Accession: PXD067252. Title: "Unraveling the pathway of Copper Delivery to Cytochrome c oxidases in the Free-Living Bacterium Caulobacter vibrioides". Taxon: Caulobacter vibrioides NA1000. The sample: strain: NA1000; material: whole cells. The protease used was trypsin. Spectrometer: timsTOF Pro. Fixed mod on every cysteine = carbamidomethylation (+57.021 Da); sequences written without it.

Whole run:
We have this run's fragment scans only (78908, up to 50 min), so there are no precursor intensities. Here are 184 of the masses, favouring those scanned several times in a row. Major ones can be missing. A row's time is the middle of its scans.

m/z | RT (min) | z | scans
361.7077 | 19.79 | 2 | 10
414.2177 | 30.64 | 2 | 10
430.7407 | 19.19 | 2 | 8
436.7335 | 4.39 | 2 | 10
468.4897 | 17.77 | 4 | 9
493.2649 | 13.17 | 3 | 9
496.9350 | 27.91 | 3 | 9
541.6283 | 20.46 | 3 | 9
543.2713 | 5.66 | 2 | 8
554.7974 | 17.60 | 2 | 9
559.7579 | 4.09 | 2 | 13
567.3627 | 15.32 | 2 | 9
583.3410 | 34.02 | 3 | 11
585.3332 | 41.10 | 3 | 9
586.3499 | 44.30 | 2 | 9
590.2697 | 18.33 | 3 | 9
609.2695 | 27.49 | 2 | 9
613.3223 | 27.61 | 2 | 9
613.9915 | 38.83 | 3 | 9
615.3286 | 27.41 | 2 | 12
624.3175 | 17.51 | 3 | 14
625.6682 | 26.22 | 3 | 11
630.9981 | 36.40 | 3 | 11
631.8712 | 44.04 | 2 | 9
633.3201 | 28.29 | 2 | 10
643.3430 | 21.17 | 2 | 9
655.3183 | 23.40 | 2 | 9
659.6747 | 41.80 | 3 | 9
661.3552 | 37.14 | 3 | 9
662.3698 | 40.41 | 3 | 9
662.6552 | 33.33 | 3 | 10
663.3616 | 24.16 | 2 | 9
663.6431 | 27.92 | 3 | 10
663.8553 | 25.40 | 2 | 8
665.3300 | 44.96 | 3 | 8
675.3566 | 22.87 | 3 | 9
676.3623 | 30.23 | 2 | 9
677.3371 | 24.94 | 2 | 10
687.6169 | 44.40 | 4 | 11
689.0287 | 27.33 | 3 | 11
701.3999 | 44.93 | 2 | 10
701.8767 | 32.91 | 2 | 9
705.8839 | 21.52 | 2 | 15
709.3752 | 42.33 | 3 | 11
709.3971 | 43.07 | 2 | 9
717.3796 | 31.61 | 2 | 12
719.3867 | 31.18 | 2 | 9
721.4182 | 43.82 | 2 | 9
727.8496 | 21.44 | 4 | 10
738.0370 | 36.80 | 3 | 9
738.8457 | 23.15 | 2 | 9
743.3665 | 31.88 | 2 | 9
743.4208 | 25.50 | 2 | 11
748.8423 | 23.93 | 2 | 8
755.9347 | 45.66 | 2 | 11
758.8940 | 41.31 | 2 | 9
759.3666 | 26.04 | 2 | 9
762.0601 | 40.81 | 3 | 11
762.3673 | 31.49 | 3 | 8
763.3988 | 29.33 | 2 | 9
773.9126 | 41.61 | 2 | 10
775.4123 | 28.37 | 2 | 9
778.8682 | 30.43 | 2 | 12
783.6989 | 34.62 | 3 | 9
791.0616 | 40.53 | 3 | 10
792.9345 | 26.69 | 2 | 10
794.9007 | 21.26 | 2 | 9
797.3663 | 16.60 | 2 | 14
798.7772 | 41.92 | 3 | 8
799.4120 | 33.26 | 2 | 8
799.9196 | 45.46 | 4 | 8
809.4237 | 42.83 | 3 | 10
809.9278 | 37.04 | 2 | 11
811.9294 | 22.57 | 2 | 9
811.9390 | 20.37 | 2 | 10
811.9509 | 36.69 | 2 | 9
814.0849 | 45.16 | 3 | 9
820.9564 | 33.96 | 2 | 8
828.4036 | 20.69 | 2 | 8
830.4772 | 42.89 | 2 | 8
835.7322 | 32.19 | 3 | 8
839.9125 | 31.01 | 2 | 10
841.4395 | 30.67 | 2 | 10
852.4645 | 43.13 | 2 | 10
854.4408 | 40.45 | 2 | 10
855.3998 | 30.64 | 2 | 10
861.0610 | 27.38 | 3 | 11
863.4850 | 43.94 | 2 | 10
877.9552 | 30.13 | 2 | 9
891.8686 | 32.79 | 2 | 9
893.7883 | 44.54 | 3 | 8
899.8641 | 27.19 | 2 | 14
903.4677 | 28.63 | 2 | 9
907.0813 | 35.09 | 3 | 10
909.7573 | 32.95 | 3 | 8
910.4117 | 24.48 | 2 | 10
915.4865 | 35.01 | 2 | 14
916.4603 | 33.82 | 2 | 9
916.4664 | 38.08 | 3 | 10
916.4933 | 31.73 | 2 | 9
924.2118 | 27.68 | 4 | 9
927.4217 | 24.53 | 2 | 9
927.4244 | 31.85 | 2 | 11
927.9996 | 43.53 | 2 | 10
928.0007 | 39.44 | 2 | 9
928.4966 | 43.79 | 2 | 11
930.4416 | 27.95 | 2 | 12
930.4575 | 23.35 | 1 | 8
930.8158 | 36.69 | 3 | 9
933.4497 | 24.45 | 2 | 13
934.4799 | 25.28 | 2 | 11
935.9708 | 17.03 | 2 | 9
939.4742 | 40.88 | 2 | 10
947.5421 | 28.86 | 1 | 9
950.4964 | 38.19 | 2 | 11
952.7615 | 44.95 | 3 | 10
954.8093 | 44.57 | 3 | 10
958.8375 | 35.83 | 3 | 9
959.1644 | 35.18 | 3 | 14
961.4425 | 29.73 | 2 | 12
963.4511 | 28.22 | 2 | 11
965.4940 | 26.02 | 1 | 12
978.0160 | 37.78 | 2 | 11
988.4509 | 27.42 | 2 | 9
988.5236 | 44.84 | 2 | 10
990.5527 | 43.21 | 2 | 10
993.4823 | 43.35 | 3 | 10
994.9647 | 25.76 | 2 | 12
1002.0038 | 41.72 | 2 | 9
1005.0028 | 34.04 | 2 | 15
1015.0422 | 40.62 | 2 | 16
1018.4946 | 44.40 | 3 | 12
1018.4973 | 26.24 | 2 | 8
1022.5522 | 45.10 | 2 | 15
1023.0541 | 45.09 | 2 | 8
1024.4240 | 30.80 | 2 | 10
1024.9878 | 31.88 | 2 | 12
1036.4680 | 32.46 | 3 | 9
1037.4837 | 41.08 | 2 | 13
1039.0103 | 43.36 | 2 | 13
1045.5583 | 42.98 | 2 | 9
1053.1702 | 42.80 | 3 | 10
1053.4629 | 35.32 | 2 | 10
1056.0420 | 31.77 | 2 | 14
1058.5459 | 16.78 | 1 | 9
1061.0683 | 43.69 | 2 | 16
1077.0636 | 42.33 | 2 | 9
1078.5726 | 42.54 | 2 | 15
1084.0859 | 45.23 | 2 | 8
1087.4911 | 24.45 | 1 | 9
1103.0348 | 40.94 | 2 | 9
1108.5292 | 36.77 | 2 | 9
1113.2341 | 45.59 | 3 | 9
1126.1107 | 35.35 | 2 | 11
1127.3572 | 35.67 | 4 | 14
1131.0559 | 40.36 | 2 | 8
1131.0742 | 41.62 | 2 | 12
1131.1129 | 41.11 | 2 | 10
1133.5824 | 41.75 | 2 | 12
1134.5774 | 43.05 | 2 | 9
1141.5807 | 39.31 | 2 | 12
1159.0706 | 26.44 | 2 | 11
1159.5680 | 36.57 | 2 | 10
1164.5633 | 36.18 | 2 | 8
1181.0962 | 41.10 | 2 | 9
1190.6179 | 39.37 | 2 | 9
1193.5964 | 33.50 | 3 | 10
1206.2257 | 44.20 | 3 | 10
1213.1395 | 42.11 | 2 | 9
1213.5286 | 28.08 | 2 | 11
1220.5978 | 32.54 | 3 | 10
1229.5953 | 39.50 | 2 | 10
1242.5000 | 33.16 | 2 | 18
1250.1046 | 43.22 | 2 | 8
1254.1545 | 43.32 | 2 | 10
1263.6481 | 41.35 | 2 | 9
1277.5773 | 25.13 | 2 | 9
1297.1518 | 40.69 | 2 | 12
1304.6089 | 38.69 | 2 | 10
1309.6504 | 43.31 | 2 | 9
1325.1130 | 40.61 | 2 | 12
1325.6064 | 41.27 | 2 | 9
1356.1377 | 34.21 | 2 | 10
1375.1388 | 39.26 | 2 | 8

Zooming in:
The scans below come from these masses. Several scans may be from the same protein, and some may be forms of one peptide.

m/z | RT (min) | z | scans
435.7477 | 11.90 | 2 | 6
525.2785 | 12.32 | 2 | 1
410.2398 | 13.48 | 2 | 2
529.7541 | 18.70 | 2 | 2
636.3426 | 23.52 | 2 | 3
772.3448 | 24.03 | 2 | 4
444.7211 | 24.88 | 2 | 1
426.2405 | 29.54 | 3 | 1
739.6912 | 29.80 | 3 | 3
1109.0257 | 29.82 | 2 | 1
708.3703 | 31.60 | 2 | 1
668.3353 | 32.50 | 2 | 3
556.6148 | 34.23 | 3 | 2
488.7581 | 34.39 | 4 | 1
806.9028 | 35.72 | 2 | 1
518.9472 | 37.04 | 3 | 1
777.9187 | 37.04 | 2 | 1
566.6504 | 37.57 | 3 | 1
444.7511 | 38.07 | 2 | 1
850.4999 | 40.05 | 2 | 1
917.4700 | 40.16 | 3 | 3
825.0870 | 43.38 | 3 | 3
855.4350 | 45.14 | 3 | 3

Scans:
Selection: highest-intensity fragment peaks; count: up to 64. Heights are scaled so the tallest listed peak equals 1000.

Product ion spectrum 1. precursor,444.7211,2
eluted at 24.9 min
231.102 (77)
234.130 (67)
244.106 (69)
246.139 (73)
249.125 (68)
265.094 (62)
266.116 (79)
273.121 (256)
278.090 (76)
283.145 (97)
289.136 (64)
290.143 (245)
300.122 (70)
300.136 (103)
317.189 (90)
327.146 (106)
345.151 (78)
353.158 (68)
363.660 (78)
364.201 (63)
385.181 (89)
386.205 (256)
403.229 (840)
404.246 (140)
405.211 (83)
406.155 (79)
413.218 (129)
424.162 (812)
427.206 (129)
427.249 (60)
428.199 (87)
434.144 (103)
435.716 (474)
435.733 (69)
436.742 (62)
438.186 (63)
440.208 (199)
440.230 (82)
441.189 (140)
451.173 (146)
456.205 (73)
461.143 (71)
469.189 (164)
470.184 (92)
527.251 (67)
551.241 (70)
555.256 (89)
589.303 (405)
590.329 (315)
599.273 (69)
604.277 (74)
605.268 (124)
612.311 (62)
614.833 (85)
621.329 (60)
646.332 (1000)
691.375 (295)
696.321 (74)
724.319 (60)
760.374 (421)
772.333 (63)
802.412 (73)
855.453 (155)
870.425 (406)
Matched peaks: 290.143 -> y2 +DR, 403.229 -> y3 +L, 589.303 -> y4 +W, 646.332 -> y5 +G, 760.374 -> y6 +N, 300.136 -> b3 +QNG, 273.121 -> y2-NH3, 386.205 -> y3-NH3, 469.189 -> b4-NH3, 696.321 -> b6-H2O, 435.716 -> precursor-H2O++, 244.106 -> internal-GW
Candidate: QNGWLDR
Probability correct: 0.99
From: Cyclic di-GMP effector protein PopA (popA, A0A0H3C8I4)

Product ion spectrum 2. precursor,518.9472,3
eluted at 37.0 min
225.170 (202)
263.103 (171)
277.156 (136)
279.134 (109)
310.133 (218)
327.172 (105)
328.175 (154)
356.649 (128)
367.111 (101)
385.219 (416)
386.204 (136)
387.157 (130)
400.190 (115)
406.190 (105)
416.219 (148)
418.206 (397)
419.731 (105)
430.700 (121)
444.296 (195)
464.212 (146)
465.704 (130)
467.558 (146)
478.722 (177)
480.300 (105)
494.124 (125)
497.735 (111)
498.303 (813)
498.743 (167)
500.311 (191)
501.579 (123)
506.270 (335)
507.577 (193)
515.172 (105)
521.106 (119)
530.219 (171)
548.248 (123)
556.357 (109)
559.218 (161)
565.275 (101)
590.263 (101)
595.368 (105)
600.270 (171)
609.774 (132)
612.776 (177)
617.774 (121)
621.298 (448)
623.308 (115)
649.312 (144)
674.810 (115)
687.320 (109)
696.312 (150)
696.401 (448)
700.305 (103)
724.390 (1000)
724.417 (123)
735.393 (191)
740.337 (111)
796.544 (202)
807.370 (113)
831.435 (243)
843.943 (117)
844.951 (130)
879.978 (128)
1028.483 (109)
Matched peaks: 506.270 -> y4, 621.298 -> y5 +D, 831.435 -> y7 +PL, 416.219 -> y7++, 385.219 -> b3 +RLD, 498.303 -> b4 +L, 724.390 -> b6 +PE, 418.206 -> y3-NH3, 480.300 -> b4-H2O, 696.401 -> a6
Candidate: RLDLPEPLDAPYR
Probability correct: 0.99
From: Cyclic di-GMP effector protein PopA (popA, A0A0H3C8I4)

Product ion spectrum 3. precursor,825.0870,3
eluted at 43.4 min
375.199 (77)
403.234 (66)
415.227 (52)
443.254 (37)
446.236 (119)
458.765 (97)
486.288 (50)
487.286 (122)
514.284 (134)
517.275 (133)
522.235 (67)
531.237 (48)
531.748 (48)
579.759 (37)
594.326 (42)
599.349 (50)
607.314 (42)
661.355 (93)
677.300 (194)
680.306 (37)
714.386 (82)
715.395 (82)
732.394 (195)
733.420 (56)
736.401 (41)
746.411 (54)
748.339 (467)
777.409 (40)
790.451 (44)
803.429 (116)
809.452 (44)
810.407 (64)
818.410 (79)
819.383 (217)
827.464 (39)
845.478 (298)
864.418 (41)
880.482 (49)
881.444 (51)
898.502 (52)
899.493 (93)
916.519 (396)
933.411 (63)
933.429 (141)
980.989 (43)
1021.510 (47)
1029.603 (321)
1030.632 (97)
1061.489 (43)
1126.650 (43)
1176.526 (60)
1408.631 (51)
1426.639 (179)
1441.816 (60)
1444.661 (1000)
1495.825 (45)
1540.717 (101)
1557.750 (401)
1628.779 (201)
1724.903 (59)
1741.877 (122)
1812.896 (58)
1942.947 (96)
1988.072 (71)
Matched peaks: 375.199 -> y3 +AER, 446.236 -> y4 +A, 517.275 -> y5 +A, 677.300 -> y6 +C, 748.339 -> y7 +A, 819.383 -> y8 +A, 933.429 -> y9 +N, 1061.489 -> y10 +Q, 531.237 -> y10++, 1444.661 -> y14, 1557.750 -> y15 +L, 1628.779 -> y16 +A, 1741.877 -> y17 +L, 1812.896 -> y18 +A, 415.227 -> b4, 514.284 -> b5 +V, 661.355 -> b6 +F, 732.394 -> b7 +A, 845.478 -> b8 +L, 916.519 -> b9 +A, 1029.603 -> b10 +L, 1126.650 -> b11 +P, 522.235 -> y10-H2O++, 579.759 -> y11-NH3++, 1426.639 -> y14-H2O, 1540.717 -> y15-NH3, 1942.947 -> y19-NH3, 1021.510 -> y20-NH3++, 714.386 -> b7-H2O, 827.464 -> b8-H2O, 898.502 -> b9-H2O, 403.234 -> internal-FALA
Candidate: LATEVFALALPATNQNAACAAAER
Probability correct: 0.99
From: Cyclic di-GMP effector protein PopA (popA, A0A0H3C8I4)

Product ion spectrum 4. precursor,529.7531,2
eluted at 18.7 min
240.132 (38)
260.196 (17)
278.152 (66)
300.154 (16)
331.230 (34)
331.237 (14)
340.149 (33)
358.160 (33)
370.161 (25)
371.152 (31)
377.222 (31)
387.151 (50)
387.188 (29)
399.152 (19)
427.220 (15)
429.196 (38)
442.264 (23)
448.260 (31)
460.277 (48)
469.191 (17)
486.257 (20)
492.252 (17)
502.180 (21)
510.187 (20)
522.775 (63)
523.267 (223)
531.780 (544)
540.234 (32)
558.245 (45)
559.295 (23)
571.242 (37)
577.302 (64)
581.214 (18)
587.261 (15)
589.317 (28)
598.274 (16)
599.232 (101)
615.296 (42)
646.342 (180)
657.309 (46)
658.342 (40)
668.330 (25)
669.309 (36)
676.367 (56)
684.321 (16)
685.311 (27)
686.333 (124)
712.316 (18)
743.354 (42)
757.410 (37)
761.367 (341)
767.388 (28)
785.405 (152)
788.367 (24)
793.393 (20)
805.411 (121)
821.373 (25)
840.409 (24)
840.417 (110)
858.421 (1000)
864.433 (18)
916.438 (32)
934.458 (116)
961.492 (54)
Matched peaks: 260.196 -> y2 +LK, 331.237 -> y3 +A, 460.277 -> y4 +E, 589.317 -> y5 +E, 646.342 -> y6 +G, 761.367 -> y7 +D, 858.421 -> y8 +P, 599.232 -> b6, 442.264 -> y4-H2O, 743.354 -> y7-H2O, 840.409 -> y8-H2O, 581.214 -> b6-H2O, 387.151 -> internal-GEEA, 399.152 -> internal-PDGE
Candidate: EAPDGEEALK
Probability correct: 0.99
From: Chemotaxis receiver domain protein cheYII (CCNA_00446, A0A0H3C4P3)

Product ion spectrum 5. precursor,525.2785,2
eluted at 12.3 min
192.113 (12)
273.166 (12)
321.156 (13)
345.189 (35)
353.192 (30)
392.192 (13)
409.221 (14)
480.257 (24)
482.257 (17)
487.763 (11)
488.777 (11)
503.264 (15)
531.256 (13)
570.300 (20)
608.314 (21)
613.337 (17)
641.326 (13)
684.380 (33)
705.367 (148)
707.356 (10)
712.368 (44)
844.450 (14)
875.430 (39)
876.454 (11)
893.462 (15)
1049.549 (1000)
Matched peaks: 409.221 -> y3 +AYR, 480.257 -> y4 +A, 608.314 -> y5 +Q, 705.367 -> y6 +P, 353.192 -> y6++, 345.189 -> b3 +STR, 570.300 -> b5 +PQ, 641.326 -> b6 +A, 712.368 -> b7 +A, 875.430 -> b8 +Y, 321.156 -> y2-NH3, 392.192 -> y3-NH3, 844.450 -> y7-NH3, 613.337 -> a6, 684.380 -> a7, 1049.549 -> precursor, 531.256 -> internal-PQAAY
Candidate: STRPQAAYR
Probability correct: 0.99
From: 3-deoxy-D-manno-octulosonic acid transferase (CC_0302, Q9ABC8)

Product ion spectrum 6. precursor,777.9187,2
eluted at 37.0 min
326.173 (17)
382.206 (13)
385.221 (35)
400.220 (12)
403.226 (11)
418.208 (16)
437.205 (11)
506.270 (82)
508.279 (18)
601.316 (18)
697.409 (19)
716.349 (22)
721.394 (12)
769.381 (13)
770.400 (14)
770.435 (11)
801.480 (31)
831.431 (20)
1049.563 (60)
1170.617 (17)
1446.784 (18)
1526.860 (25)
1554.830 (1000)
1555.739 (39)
Same neutral mass as scan 2, at another charge and at about the same time. Shared peaks include scan 2's b3, y4 and y7.
Matched peaks: 506.270 -> y4, 831.431 -> y7 +PLD, 1170.617 -> y10 +LPE, 385.221 -> b3 +RLD, 1049.563 -> b9, 418.208 -> y3-NH3, 1554.830 -> precursor
Candidate: RLDLPEPLDAPYR
Probability correct: 0.90
From: Cyclic di-GMP effector protein PopA (popA, A0A0H3C8I4)

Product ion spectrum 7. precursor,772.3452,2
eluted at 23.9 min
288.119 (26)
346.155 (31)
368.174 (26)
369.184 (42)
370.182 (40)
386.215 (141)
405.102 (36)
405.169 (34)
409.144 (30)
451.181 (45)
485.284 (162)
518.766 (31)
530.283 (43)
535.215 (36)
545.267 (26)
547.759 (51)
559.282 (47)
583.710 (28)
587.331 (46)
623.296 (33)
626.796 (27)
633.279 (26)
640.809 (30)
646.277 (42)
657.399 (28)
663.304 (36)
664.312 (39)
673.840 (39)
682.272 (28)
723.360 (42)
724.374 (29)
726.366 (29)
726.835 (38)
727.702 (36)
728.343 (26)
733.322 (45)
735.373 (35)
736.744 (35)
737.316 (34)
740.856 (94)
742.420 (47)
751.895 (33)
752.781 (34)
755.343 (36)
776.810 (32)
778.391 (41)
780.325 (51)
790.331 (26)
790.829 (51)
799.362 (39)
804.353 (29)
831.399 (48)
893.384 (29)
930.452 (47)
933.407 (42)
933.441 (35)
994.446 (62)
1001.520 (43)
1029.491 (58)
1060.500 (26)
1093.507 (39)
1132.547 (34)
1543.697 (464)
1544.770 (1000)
Matched peaks: 530.283 -> y4, 893.384 -> y7 +M[Oxidation]SE, 994.446 -> y8 +T, 1093.507 -> y9 +V, 288.119 -> b3 +AES, 451.181 -> b4 +Y, 728.343 -> y6-H2O, 663.304 -> y11-H2O++, 780.325 -> b7-H2O
Candidate: AESYVTM[Oxidation]SEAFHR
Probability correct: 0.90
From: Cyclic di-GMP effector protein PopA (popA, A0A0H3C8I4)
Probable co-eluting peptide: VTVEDCVEKVPNR (2+), giving 386.215 -> y3, 485.284 -> y4, 742.420 -> y6, 1001.520 -> y8, 1060.500 -> b9

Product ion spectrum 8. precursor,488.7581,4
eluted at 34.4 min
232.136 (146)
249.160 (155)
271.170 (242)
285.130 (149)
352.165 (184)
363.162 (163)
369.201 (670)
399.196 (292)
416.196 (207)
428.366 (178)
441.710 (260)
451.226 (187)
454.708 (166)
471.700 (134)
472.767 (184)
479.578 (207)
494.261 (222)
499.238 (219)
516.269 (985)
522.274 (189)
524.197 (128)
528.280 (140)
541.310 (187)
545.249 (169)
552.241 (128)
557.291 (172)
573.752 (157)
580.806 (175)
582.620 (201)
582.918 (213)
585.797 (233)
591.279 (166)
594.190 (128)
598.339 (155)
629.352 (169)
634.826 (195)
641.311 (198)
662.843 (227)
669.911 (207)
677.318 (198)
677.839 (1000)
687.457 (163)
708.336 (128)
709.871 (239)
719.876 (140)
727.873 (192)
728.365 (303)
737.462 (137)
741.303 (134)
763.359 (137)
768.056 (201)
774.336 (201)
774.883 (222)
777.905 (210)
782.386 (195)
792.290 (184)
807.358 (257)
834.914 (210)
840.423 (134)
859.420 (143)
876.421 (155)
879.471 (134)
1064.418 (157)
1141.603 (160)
Matched peaks: 369.201 -> y3 +HGR, 516.269 -> y4 +F, 629.352 -> y5 +I, 677.839 -> y11++, 580.806 -> b11++, 499.238 -> y4-NH3, 528.280 -> b10-H2O++, 709.871 -> b13-H2O++
Candidate: GVKDVVFDRGSYIFHGR
Probability correct: 0.90
From: Large ribosomal subunit protein uL18 (rplR, B8H4F0)

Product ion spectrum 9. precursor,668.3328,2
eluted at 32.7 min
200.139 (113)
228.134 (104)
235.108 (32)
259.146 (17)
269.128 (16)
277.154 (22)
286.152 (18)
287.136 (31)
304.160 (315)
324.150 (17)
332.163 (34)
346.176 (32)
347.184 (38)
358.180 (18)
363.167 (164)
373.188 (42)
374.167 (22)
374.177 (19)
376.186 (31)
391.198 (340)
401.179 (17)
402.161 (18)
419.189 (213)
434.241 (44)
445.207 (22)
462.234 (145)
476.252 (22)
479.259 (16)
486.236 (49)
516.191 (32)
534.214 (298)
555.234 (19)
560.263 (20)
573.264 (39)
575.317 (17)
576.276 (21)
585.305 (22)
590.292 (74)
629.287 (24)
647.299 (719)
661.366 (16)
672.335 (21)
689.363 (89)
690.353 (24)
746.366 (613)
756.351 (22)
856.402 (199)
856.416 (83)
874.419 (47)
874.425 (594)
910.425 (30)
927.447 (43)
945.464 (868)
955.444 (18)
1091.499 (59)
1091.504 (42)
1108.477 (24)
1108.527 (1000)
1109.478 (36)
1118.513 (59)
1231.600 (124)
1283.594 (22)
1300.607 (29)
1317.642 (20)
Matched peaks: 304.160 -> y2 +ER, 419.189 -> y3 +D, 534.214 -> y4 +D, 647.299 -> y5 +I, 324.150 -> y5++, 746.366 -> y6 +V, 874.425 -> y7 +Q, 945.464 -> y8 +A, 1108.527 -> y9 +Y, 228.134 -> b2 +NI, 391.198 -> b3 +Y, 462.234 -> b4 +A, 590.292 -> b5 +Q, 689.363 -> b6 +V, 286.152 -> y2-H2O, 287.136 -> y2-NH3, 401.179 -> y3-H2O, 402.161 -> y3-NH3, 629.287 -> y5-H2O, 856.416 -> y7-H2O, 927.447 -> y8-H2O, 1091.499 -> y9-NH3, 373.188 -> b3-H2O, 374.167 -> b3-NH3, 445.207 -> b4-NH3, 573.264 -> b5-NH3, 672.335 -> b6-NH3, 200.139 -> a2, 434.241 -> a4, 661.366 -> a6, 235.108 -> internal-YA, 277.154 -> internal-IY, 363.167 -> internal-YAQ, 476.252 -> internal-IYAQ
Candidate: NIYAQVIDDER
Probability correct: 0.99
From: Large ribosomal subunit protein uL18 (rplR, B8H4F0)

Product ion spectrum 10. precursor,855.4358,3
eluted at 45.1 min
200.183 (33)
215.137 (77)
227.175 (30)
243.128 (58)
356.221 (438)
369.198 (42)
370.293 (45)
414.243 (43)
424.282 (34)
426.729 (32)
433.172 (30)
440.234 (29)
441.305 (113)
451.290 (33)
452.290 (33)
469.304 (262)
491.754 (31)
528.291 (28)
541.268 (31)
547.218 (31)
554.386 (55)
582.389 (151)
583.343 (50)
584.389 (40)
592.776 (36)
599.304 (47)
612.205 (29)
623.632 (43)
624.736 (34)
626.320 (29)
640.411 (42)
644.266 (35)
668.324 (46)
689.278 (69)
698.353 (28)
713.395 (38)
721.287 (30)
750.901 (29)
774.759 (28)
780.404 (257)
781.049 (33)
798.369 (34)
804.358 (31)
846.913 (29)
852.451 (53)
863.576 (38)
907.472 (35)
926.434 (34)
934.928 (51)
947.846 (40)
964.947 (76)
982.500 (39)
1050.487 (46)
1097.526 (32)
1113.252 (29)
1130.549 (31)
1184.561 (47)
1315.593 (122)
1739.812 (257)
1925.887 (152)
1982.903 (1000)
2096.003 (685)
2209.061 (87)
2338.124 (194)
Matched peaks: 369.198 -> y3 +GHR, 780.404 -> y7, 982.500 -> y9 +MA, 491.754 -> y9++, 1097.526 -> y10 +D, 1184.561 -> y11 +S, 592.776 -> y11++, 1315.593 -> y12 +M, 1739.812 -> y16, 934.928 -> y17++ +E, 1925.887 -> y18 +G, 1982.903 -> y19 +G, 2096.003 -> y20 +L, 2209.061 -> y21 +L, 2338.124 -> y22 +E, 227.175 -> b2 +LL, 356.221 -> b3 +E, 469.304 -> b4 +L, 582.389 -> b5 +L, 926.434 -> y17-NH3++, 451.290 -> b4-H2O, 441.305 -> a4
Candidate: LLELLGGEPDLVMSDMAPNTVGHR
Probability correct: 0.99
From: Ribosomal RNA large subunit methyltransferase E (rlmE, Q9A7V4)

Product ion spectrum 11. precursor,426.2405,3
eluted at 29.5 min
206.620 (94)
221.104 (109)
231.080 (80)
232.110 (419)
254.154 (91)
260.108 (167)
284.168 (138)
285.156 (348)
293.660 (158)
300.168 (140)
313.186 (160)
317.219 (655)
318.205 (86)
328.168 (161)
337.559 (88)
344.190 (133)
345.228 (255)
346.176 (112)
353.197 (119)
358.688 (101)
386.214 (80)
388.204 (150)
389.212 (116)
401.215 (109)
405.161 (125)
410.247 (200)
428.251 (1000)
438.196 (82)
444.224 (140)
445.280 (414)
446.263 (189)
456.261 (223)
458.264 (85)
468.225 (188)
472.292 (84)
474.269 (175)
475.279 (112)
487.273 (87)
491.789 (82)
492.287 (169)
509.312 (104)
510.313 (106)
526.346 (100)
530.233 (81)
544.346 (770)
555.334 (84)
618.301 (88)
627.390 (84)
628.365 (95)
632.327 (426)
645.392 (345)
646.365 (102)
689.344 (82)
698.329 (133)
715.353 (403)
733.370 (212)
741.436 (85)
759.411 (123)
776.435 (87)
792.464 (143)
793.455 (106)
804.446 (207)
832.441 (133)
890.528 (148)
Matched peaks: 317.219 -> y3 +GLK, 445.280 -> y4 +Q, 544.346 -> y5 +V, 645.392 -> y6 +T, 792.464 -> y7 +F, 509.312 -> y9++ +KP, 260.108 -> b2 +CV, 388.204 -> b3 +K, 632.327 -> b5 +PF, 733.370 -> b6 +T, 832.441 -> b7 +V, 428.251 -> y4-NH3, 627.390 -> y6-H2O, 628.365 -> y6-NH3, 468.225 -> b4-NH3, 715.353 -> b6-H2O, 232.110 -> a2, 804.446 -> a7, 285.156 -> internal-VQG, 328.168 -> internal-PFT-H2O, 346.176 -> internal-PFT, 472.292 -> internal-VKPF, 474.269 -> internal-KPFT
Candidate: CVKPFTVQGLK
Probability correct: 0.99
From: Chemotaxis receiver domain protein cheYII (CCNA_00446, A0A0H3C4P3)

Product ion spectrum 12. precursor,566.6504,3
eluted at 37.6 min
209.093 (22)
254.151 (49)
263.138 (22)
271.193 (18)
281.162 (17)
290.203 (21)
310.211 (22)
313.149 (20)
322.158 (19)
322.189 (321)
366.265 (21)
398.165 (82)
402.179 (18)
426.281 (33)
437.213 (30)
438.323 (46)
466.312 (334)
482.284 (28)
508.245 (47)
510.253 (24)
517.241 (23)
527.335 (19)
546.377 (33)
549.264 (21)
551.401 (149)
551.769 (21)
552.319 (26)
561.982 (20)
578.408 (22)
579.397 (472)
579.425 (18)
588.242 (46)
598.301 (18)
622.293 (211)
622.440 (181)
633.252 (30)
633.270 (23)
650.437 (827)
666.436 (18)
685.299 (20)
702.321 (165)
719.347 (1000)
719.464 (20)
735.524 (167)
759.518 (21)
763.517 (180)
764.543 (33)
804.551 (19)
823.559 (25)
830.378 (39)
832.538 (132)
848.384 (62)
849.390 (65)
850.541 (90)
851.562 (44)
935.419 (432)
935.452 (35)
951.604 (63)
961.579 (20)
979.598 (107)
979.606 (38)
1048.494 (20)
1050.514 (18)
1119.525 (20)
Matched peaks: 322.189 -> y2 +FR, 437.213 -> y3 +D, 508.245 -> y4 +A, 622.293 -> y5 +N, 719.347 -> y6 +P, 848.384 -> y7 +E, 935.419 -> y8 +S, 1048.494 -> y9 +I, 1119.525 -> y10 +A, 466.312 -> b4, 579.397 -> b5 +I, 290.203 -> b5++, 650.437 -> b6 +A, 763.517 -> b7 +I, 850.541 -> b8 +S, 979.598 -> b9 +E, 702.321 -> y6-NH3, 830.378 -> y7-H2O, 551.769 -> y10-NH3++, 832.538 -> b8-H2O, 961.579 -> b9-H2O, 551.401 -> a5, 622.440 -> a6, 735.524 -> a7, 310.211 -> internal-LPV, 398.165 -> internal-PNAD, 849.390 -> y7 iso1
Candidate: RLPVIAISEPNADFR
Probability correct: 0.99
From: Cyclic di-GMP effector protein PopA (popA, A0A0H3C8I4)

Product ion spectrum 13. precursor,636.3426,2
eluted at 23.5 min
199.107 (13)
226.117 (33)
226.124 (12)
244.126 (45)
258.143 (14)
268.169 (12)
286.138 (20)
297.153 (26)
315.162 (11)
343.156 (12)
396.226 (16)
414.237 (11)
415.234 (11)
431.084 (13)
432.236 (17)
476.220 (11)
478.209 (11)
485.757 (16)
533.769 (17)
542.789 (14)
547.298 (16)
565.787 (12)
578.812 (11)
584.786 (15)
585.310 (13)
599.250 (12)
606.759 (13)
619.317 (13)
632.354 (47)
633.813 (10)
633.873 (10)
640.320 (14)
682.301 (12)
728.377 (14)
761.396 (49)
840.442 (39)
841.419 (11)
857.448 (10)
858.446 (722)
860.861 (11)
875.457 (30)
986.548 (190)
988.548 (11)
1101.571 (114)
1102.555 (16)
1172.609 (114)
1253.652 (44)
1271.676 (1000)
Matched peaks: 432.236 -> y3 +WAR, 632.354 -> y5 +TV, 761.396 -> y6 +E, 858.446 -> y7 +P, 986.548 -> y8 +K, 1101.571 -> y9 +D, 1172.609 -> y10 +A, 286.138 -> b3 +VAD, 414.237 -> b4 +K, 640.320 -> b6 +PE, 840.442 -> b8 +TV, 841.419 -> y7-NH3, 396.226 -> b4-H2O, 258.143 -> a3, 1271.676 -> precursor
Candidate: VADKPETVWAR
Probability correct: 0.99
From: Cyclic di-GMP effector protein PopA (popA, A0A0H3C8I4)

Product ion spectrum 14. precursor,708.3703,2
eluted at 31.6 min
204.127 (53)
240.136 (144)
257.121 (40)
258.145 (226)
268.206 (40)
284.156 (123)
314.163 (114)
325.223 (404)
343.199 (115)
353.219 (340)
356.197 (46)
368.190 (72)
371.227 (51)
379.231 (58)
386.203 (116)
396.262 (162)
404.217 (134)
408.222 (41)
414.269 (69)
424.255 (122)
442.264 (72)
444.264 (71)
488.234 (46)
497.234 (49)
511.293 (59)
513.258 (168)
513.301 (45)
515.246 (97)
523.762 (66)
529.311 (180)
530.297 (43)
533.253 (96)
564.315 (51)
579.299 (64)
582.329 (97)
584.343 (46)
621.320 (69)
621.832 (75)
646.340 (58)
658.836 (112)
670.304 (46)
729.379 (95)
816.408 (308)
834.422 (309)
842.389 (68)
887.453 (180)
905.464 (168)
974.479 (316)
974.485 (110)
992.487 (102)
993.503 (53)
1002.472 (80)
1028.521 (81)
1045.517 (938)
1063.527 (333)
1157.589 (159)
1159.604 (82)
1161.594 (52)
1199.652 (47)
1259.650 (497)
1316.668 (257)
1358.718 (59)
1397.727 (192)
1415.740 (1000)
Matched peaks: 404.217 -> y4, 533.253 -> y5 +E, 646.340 -> y6 +L, 834.422 -> y8 +ST, 905.464 -> y9 +A, 974.479 -> y10 +S[Dehydrated], 1045.517 -> y11 +A, 1259.650 -> y13 +TL, 1358.718 -> y14 +V, 258.145 -> b3 +GVT, 371.227 -> b4 +L, 442.264 -> b5 +A, 511.293 -> b6 +S[Dehydrated], 582.329 -> b7 +A, 386.203 -> y4-H2O, 515.246 -> y5-H2O, 729.379 -> y7-H2O, 816.408 -> y8-H2O, 887.453 -> y9-H2O, 621.320 -> y13-H2O++, 240.136 -> b3-H2O, 353.219 -> b4-H2O, 424.255 -> b5-H2O, 564.315 -> b7-H2O, 414.269 -> a5, 1415.740 -> precursor
Candidate: GVTLAS[Dehydrated]ASTLEAEGK
Probability correct: 0.80
Runners-up: other (0.20)
From: Large ribosomal subunit protein uL18 (rplR, B8H4F0), if the peptide is right

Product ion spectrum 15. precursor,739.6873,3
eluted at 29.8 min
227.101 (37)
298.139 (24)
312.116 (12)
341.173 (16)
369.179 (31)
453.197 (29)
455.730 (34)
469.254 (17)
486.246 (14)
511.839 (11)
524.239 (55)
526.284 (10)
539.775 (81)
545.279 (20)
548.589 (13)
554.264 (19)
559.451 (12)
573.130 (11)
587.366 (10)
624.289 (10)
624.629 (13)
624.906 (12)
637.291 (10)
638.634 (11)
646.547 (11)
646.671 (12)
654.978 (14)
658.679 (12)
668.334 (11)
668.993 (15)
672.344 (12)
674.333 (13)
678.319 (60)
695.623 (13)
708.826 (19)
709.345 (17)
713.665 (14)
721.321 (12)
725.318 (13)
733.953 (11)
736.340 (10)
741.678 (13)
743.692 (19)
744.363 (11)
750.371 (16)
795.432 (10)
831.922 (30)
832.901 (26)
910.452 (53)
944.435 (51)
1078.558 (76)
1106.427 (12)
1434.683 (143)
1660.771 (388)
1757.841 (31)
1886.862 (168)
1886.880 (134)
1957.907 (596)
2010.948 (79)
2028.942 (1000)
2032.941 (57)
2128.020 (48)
Matched peaks: 545.279 -> b5, 795.432 -> b7 +LH, 910.452 -> b8 +D, 455.730 -> b8++, 1078.558 -> b10 +PA, 539.775 -> b10++, 674.333 -> b13++ +PDG, 1434.683 -> b14 +S, 1660.771 -> b16 +PE, 1757.841 -> b17 +P, 1886.862 -> b18 +E, 1957.907 -> b19 +A, 2028.942 -> b20 +A, 2128.020 -> b21 +V, 668.334 -> y7-H2O, 637.291 -> b12-NH3++, 708.826 -> b14-H2O++, 2010.948 -> b20-H2O, 227.101 -> internal-PE, 298.139 -> internal-PEA, 369.179 -> internal-PEAA, 453.197 -> internal-PEPE, 524.239 -> internal-PEPEA
Candidate: RGPYALHDPAPDGSPEPEAAVA
Probability correct: 0.99
From: Cytochrome bd-type quinol oxidase, subunit 1 cydA (cydA, A0A0H3C6B6)

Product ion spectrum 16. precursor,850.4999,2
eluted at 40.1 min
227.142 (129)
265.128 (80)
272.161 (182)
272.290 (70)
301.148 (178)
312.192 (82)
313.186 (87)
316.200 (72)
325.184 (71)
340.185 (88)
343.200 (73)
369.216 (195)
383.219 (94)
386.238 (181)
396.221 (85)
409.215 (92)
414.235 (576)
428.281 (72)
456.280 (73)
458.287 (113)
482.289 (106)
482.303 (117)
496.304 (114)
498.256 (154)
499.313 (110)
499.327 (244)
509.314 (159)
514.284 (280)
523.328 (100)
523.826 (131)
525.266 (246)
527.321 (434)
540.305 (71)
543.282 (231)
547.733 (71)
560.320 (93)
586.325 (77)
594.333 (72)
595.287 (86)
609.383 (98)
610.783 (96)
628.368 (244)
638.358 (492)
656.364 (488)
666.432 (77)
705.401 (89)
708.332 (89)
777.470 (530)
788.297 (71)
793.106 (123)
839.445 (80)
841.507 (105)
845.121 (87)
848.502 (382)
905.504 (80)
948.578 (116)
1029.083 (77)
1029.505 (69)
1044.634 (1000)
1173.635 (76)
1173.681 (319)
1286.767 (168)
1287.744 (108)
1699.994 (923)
Matched peaks: 383.219 -> y3 +AHR, 496.304 -> y4 +L, 609.383 -> y5 +L, 777.470 -> y7 +PA, 848.502 -> y8 +A, 1044.634 -> y10 +PV, 1173.681 -> y11 +E, 1286.767 -> y12 +L, 301.148 -> b4, 414.235 -> b5 +L, 527.321 -> b6 +L, 656.364 -> b7 +E, 396.221 -> b5-H2O, 509.314 -> b6-H2O, 638.358 -> b7-H2O, 905.504 -> b10-H2O, 386.238 -> a5, 499.327 -> a6, 628.368 -> a7, 841.507 -> precursor-H2O++, 1699.994 -> precursor, 272.161 -> internal-TGL, 340.185 -> internal-LEP, 343.200 -> internal-ATGL
Candidate: AATGLLEPVAPALLAHR
Probability correct: 0.99
From: 3-deoxy-D-manno-octulosonic acid transferase (CC_0302, Q9ABC8)

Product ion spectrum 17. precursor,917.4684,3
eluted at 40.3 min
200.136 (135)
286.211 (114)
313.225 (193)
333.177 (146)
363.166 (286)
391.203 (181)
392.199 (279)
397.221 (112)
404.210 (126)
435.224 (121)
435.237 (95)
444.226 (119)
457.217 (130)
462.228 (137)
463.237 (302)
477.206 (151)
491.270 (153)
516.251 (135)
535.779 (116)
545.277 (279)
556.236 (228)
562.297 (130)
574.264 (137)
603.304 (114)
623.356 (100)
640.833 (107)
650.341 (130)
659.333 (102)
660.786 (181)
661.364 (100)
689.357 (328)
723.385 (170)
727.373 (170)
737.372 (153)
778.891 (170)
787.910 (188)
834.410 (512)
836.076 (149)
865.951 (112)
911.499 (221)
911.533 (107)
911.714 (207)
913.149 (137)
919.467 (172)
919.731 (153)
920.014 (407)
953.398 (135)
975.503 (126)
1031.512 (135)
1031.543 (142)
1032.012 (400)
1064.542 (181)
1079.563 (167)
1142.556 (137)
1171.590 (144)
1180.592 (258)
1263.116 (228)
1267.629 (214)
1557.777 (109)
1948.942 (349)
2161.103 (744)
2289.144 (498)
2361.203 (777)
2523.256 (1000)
Compared with scan 9, this peptide measures about 1414.73 Da heavier. Shared peaks include that scan's b3, b4 and b6. Moved by the same mass, divided by the ion's charge: that scan's y4 to 1948.942 (y19 here), y5++ to 1031.512 (y20++ here), y6 to 2161.103 (y21 here), y7 to 2289.144 (y22 here), y9 to 2523.256 (y24 here).
Matched peaks: 333.177 -> y3 +EGK, 404.210 -> y4 +A, 834.410 -> y8, 1948.942 -> y19, 1031.512 -> y20++ +I, 2161.103 -> y21 +V, 2289.144 -> y22 +Q, 1180.592 -> y23++ +A, 2523.256 -> y24 +Y, 391.203 -> b3 +NIY, 462.228 -> b4 +A, 689.357 -> b6 +QV, 659.333 -> b11++, 737.372 -> b13++ +GV, 1171.590 -> y23-H2O++, 444.226 -> b4-H2O, 1557.777 -> b14-NH3, 778.891 -> b14-H2O++, 200.136 -> a2, 661.364 -> a6, 363.166 -> internal-YAQ
Candidate: NIYAQVIDDERGVTLASASTLEAEGK
Probability correct: 0.90
From: Large ribosomal subunit protein uL18 (rplR, B8H4F0)

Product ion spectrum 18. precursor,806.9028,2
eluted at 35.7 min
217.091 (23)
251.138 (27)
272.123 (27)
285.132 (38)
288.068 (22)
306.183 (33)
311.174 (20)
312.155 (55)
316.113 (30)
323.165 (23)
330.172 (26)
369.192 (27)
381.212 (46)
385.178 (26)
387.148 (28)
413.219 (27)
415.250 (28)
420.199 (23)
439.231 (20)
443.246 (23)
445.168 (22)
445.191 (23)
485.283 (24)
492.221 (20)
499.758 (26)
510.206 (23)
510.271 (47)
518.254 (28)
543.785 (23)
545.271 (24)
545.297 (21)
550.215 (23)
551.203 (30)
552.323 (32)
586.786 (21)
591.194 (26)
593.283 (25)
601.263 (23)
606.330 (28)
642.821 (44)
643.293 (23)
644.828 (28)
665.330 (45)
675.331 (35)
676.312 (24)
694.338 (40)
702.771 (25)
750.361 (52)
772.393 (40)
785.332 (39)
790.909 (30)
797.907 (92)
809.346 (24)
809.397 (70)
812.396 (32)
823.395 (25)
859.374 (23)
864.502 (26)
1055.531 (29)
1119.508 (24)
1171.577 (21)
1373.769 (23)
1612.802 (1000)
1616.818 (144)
Matched peaks: 381.212 -> y3 +FSK, 665.330 -> y5 +HF, 812.396 -> y6 +F, 1055.531 -> y8 +DK, 750.361 -> y12++, 330.172 -> b3 +ISE, 443.246 -> b4 +I, 510.271 -> y4-H2O, 312.155 -> b3-H2O, 797.907 -> precursor-H2O++, 1612.802 -> precursor
Candidate: ISEIDDKFHFFSK
Probability correct: 0.90
From: Ribosomal RNA large subunit methyltransferase E (rlmE, Q9A7V4)

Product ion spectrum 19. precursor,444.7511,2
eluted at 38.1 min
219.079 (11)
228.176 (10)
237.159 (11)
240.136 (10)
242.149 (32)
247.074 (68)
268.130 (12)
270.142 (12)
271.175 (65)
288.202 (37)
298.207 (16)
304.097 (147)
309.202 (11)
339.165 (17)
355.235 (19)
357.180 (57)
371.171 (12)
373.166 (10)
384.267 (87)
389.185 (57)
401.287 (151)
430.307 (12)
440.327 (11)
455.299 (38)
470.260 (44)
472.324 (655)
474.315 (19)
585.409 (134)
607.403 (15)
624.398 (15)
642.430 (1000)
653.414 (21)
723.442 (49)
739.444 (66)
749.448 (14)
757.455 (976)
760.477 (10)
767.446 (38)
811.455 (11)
Matched peaks: 288.202 -> y2 +LR, 401.287 -> y3 +L, 472.324 -> y4 +A, 585.409 -> y5 +L, 642.430 -> y6 +G, 757.455 -> y7 +D, 247.074 -> b2 +MD, 304.097 -> b3 +G, 271.175 -> y2-NH3, 455.299 -> y4-NH3, 739.444 -> y7-H2O, 219.079 -> a2, 242.149 -> internal-GLA, 355.235 -> internal-GLAL, 357.180 -> internal-DGLA
Candidate: MDGLALLR
Probability correct: 0.99
From: Chemotaxis receiver domain protein cheYII (CCNA_00446, A0A0H3C4P3)

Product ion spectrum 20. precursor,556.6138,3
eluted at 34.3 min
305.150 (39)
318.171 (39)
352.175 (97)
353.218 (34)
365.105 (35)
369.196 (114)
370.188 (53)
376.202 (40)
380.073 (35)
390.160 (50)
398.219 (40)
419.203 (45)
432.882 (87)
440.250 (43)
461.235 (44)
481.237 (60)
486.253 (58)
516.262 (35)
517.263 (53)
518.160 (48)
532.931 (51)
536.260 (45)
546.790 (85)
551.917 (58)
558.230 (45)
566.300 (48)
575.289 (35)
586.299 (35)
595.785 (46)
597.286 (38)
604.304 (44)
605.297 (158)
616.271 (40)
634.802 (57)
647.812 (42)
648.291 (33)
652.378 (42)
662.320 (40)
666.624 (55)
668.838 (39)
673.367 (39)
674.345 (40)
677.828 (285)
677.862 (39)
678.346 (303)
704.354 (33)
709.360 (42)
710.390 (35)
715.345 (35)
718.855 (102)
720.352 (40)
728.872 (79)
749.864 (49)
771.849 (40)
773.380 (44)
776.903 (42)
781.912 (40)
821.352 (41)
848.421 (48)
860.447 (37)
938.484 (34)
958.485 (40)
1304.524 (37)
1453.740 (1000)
Relative to scan 8, the neutral mass is about 284.18 Da lighter. Shared peaks include that scan's y3, y4 and y11++.
Matched peaks: 369.196 -> y3 +HGR, 516.262 -> y4 +F, 546.790 -> y9++, 604.304 -> y10++ +D, 677.828 -> y11++ +F, 1453.740 -> y12 +V, 776.903 -> y13++ +V, 461.235 -> b4, 718.855 -> b12++, 352.175 -> y3-NH3, 595.785 -> y10-NH3++, 668.838 -> y11-H2O++, 715.345 -> b6-NH3, 398.219 -> internal-IFH, 419.203 -> internal-FDR
Candidate: DVVFDRGSYIFHGR
Probability correct: 0.99
From: Large ribosomal subunit protein uL18 (rplR, B8H4F0)

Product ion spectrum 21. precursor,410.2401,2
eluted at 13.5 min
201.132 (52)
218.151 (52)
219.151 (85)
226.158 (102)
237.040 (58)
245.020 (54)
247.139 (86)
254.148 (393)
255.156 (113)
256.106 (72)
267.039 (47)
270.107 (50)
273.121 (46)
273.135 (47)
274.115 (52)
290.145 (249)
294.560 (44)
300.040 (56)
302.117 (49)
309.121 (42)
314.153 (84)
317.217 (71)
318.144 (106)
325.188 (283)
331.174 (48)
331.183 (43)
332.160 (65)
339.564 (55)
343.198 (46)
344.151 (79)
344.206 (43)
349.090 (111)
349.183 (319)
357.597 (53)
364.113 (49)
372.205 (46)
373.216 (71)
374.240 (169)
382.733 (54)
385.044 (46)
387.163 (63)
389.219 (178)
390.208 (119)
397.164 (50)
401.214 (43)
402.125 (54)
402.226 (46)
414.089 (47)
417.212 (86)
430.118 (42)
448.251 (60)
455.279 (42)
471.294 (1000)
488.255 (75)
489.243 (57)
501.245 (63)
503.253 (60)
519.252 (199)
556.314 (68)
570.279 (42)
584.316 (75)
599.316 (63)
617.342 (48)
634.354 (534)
Matched peaks: 218.151 -> y2 +AK, 317.217 -> y3 +V, 374.240 -> y4 +G, 471.294 -> y5 +P, 634.354 -> y6 +Y, 349.183 -> b3 +GKY, 503.253 -> b5 +PG, 373.216 -> y7-NH3++, 331.174 -> b3-H2O, 332.160 -> b3-NH3, 584.316 -> b6-H2O, 254.148 -> internal-PGV, 318.144 -> internal-YPG, 325.188 -> internal-PGVA, 389.219 -> internal-KYP, 417.212 -> internal-YPGV
Candidate: GKYPGVAK
Probability correct: 0.99
From: Cytochrome bd-type quinol oxidase, subunit 1 cydA (cydA, A0A0H3C6B6)

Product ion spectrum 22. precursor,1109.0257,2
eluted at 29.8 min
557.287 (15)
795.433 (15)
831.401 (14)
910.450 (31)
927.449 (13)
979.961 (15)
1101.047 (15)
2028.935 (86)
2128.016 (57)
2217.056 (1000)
The same neutral mass as scan 15, in a different charge state and at about the same time. Shared peaks include that scan's b7, b8, b20 and b21.
Matched peaks: 557.287 -> y6, 927.449 -> y10, 795.433 -> b7, 910.450 -> b8 +D, 2028.935 -> b20, 2128.016 -> b21 +V, 2217.056 -> precursor
Candidate: RGPYALHDPAPDGSPEPEAAVA
Probability correct: 0.90
From: Cytochrome bd-type quinol oxidase, subunit 1 cydA (cydA, A0A0H3C6B6)

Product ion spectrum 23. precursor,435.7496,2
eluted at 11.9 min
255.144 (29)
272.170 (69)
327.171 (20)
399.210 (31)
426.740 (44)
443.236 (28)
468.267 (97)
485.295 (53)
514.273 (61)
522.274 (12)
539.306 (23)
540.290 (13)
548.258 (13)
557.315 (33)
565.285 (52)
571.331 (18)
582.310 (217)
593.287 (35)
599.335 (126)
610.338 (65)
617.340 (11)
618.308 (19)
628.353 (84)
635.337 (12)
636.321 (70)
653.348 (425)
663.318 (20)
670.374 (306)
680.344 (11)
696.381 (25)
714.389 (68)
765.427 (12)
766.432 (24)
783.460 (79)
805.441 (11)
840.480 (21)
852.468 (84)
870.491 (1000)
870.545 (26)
Matched peaks: 272.170 -> y2 +PR, 485.295 -> y4 +GR, 670.374 -> y6 +AN, 783.460 -> y7 +L, 696.381 -> b7, 255.144 -> y2-NH3, 468.267 -> y4-NH3, 653.348 -> y6-NH3, 766.432 -> y7-NH3, 426.740 -> precursor-H2O++, 870.491 -> precursor, 399.210 -> internal-ANGR
Candidate: SLANGRPR
Probability correct: 0.99
From: Large ribosomal subunit protein uL18 (rplR, B8H4F0)

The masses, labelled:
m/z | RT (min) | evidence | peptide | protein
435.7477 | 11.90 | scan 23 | SLANGRPR | rplR
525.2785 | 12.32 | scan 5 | STRPQAAYR | 3-deoxy-D-manno-octulosonic acid transferase (Q9ABC8)
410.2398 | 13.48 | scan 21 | GKYPGVAK | cydA
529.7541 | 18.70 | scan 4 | EAPDGEEALK | Chemotaxis receiver domain protein cheYII (A0A0H3C4P3)
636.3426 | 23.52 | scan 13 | VADKPETVWAR | popA
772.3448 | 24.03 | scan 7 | AESYVTM[Oxidation]SEAFHR | popA
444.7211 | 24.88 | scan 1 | QNGWLDR | popA
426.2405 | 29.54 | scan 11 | CVKPFTVQGLK | Chemotaxis receiver domain protein cheYII (A0A0H3C4P3)
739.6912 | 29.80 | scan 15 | RGPYALHDPAPDGSPEPEAAVA | cydA
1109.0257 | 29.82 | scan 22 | RGPYALHDPAPDGSPEPEAAVA | cydA
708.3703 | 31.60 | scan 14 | GVTLAS[Dehydrated]ASTLEAEGK (uncertain) | rplR, if the peptide is right
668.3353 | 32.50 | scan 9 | NIYAQVIDDER | rplR
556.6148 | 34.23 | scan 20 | DVVFDRGSYIFHGR | rplR
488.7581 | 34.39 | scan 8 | GVKDVVFDRGSYIFHGR | rplR
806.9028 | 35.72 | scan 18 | ISEIDDKFHFFSK | rlmE
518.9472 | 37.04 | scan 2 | RLDLPEPLDAPYR | popA
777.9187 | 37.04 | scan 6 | RLDLPEPLDAPYR | popA
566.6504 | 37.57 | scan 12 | RLPVIAISEPNADFR | popA
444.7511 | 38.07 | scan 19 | MDGLALLR | Chemotaxis receiver domain protein cheYII (A0A0H3C4P3)
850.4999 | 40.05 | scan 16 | AATGLLEPVAPALLAHR | 3-deoxy-D-manno-octulosonic acid transferase (Q9ABC8)
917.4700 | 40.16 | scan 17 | NIYAQVIDDERGVTLASASTLEAEGK | rplR
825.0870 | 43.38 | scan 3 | LATEVFALALPATNQNAACAAAER | popA
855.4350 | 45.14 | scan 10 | LLELLGGEPDLVMSDMAPNTVGHR | rlmE

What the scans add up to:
- Scans 1, 2, 3, 6, 7, 12 and 13: 6 peptides of Cyclic di-GMP effector protein PopA (popA, A0A0H3C8I4). These scans cover residues 78-92, 139-151, 232-244, 326-343 and 365-388 of its 441 residues.
- Scans 4, 11 and 19: 3 peptides of Chemotaxis receiver domain protein cheYII (CCNA_00446, A0A0H3C4P3). These scans cover residues 36-45, 64-71 and 108-118 of its 129 residues.
- Scans 5 and 16: 2 peptides of 3-deoxy-D-manno-octulosonic acid transferase (CC_0302, Q9ABC8). These scans cover residues 12-28 and 169-177 of its 416 residues.
- Scans 8, 9, 17, 20 and 23: 5 peptides of Large ribosomal subunit protein uL18 (rplR, B8H4F0). These scans cover residues 22-29, 38-63 and 85-101 of its 116 residues. Scan 14 may belong here too.
- Scans 10 and 18: 2 peptides of Ribosomal RNA large subunit methyltransferase E (rlmE, Q9A7V4). These scans cover residues 58-70 and 126-149 of its 226 residues.
- Scans 15, 21 and 22: 2 peptides of Cytochrome bd-type quinol oxidase, subunit 1 cydA (cydA, A0A0H3C6B6). These scans cover residues 211-218 and 499-520 of its 520 residues.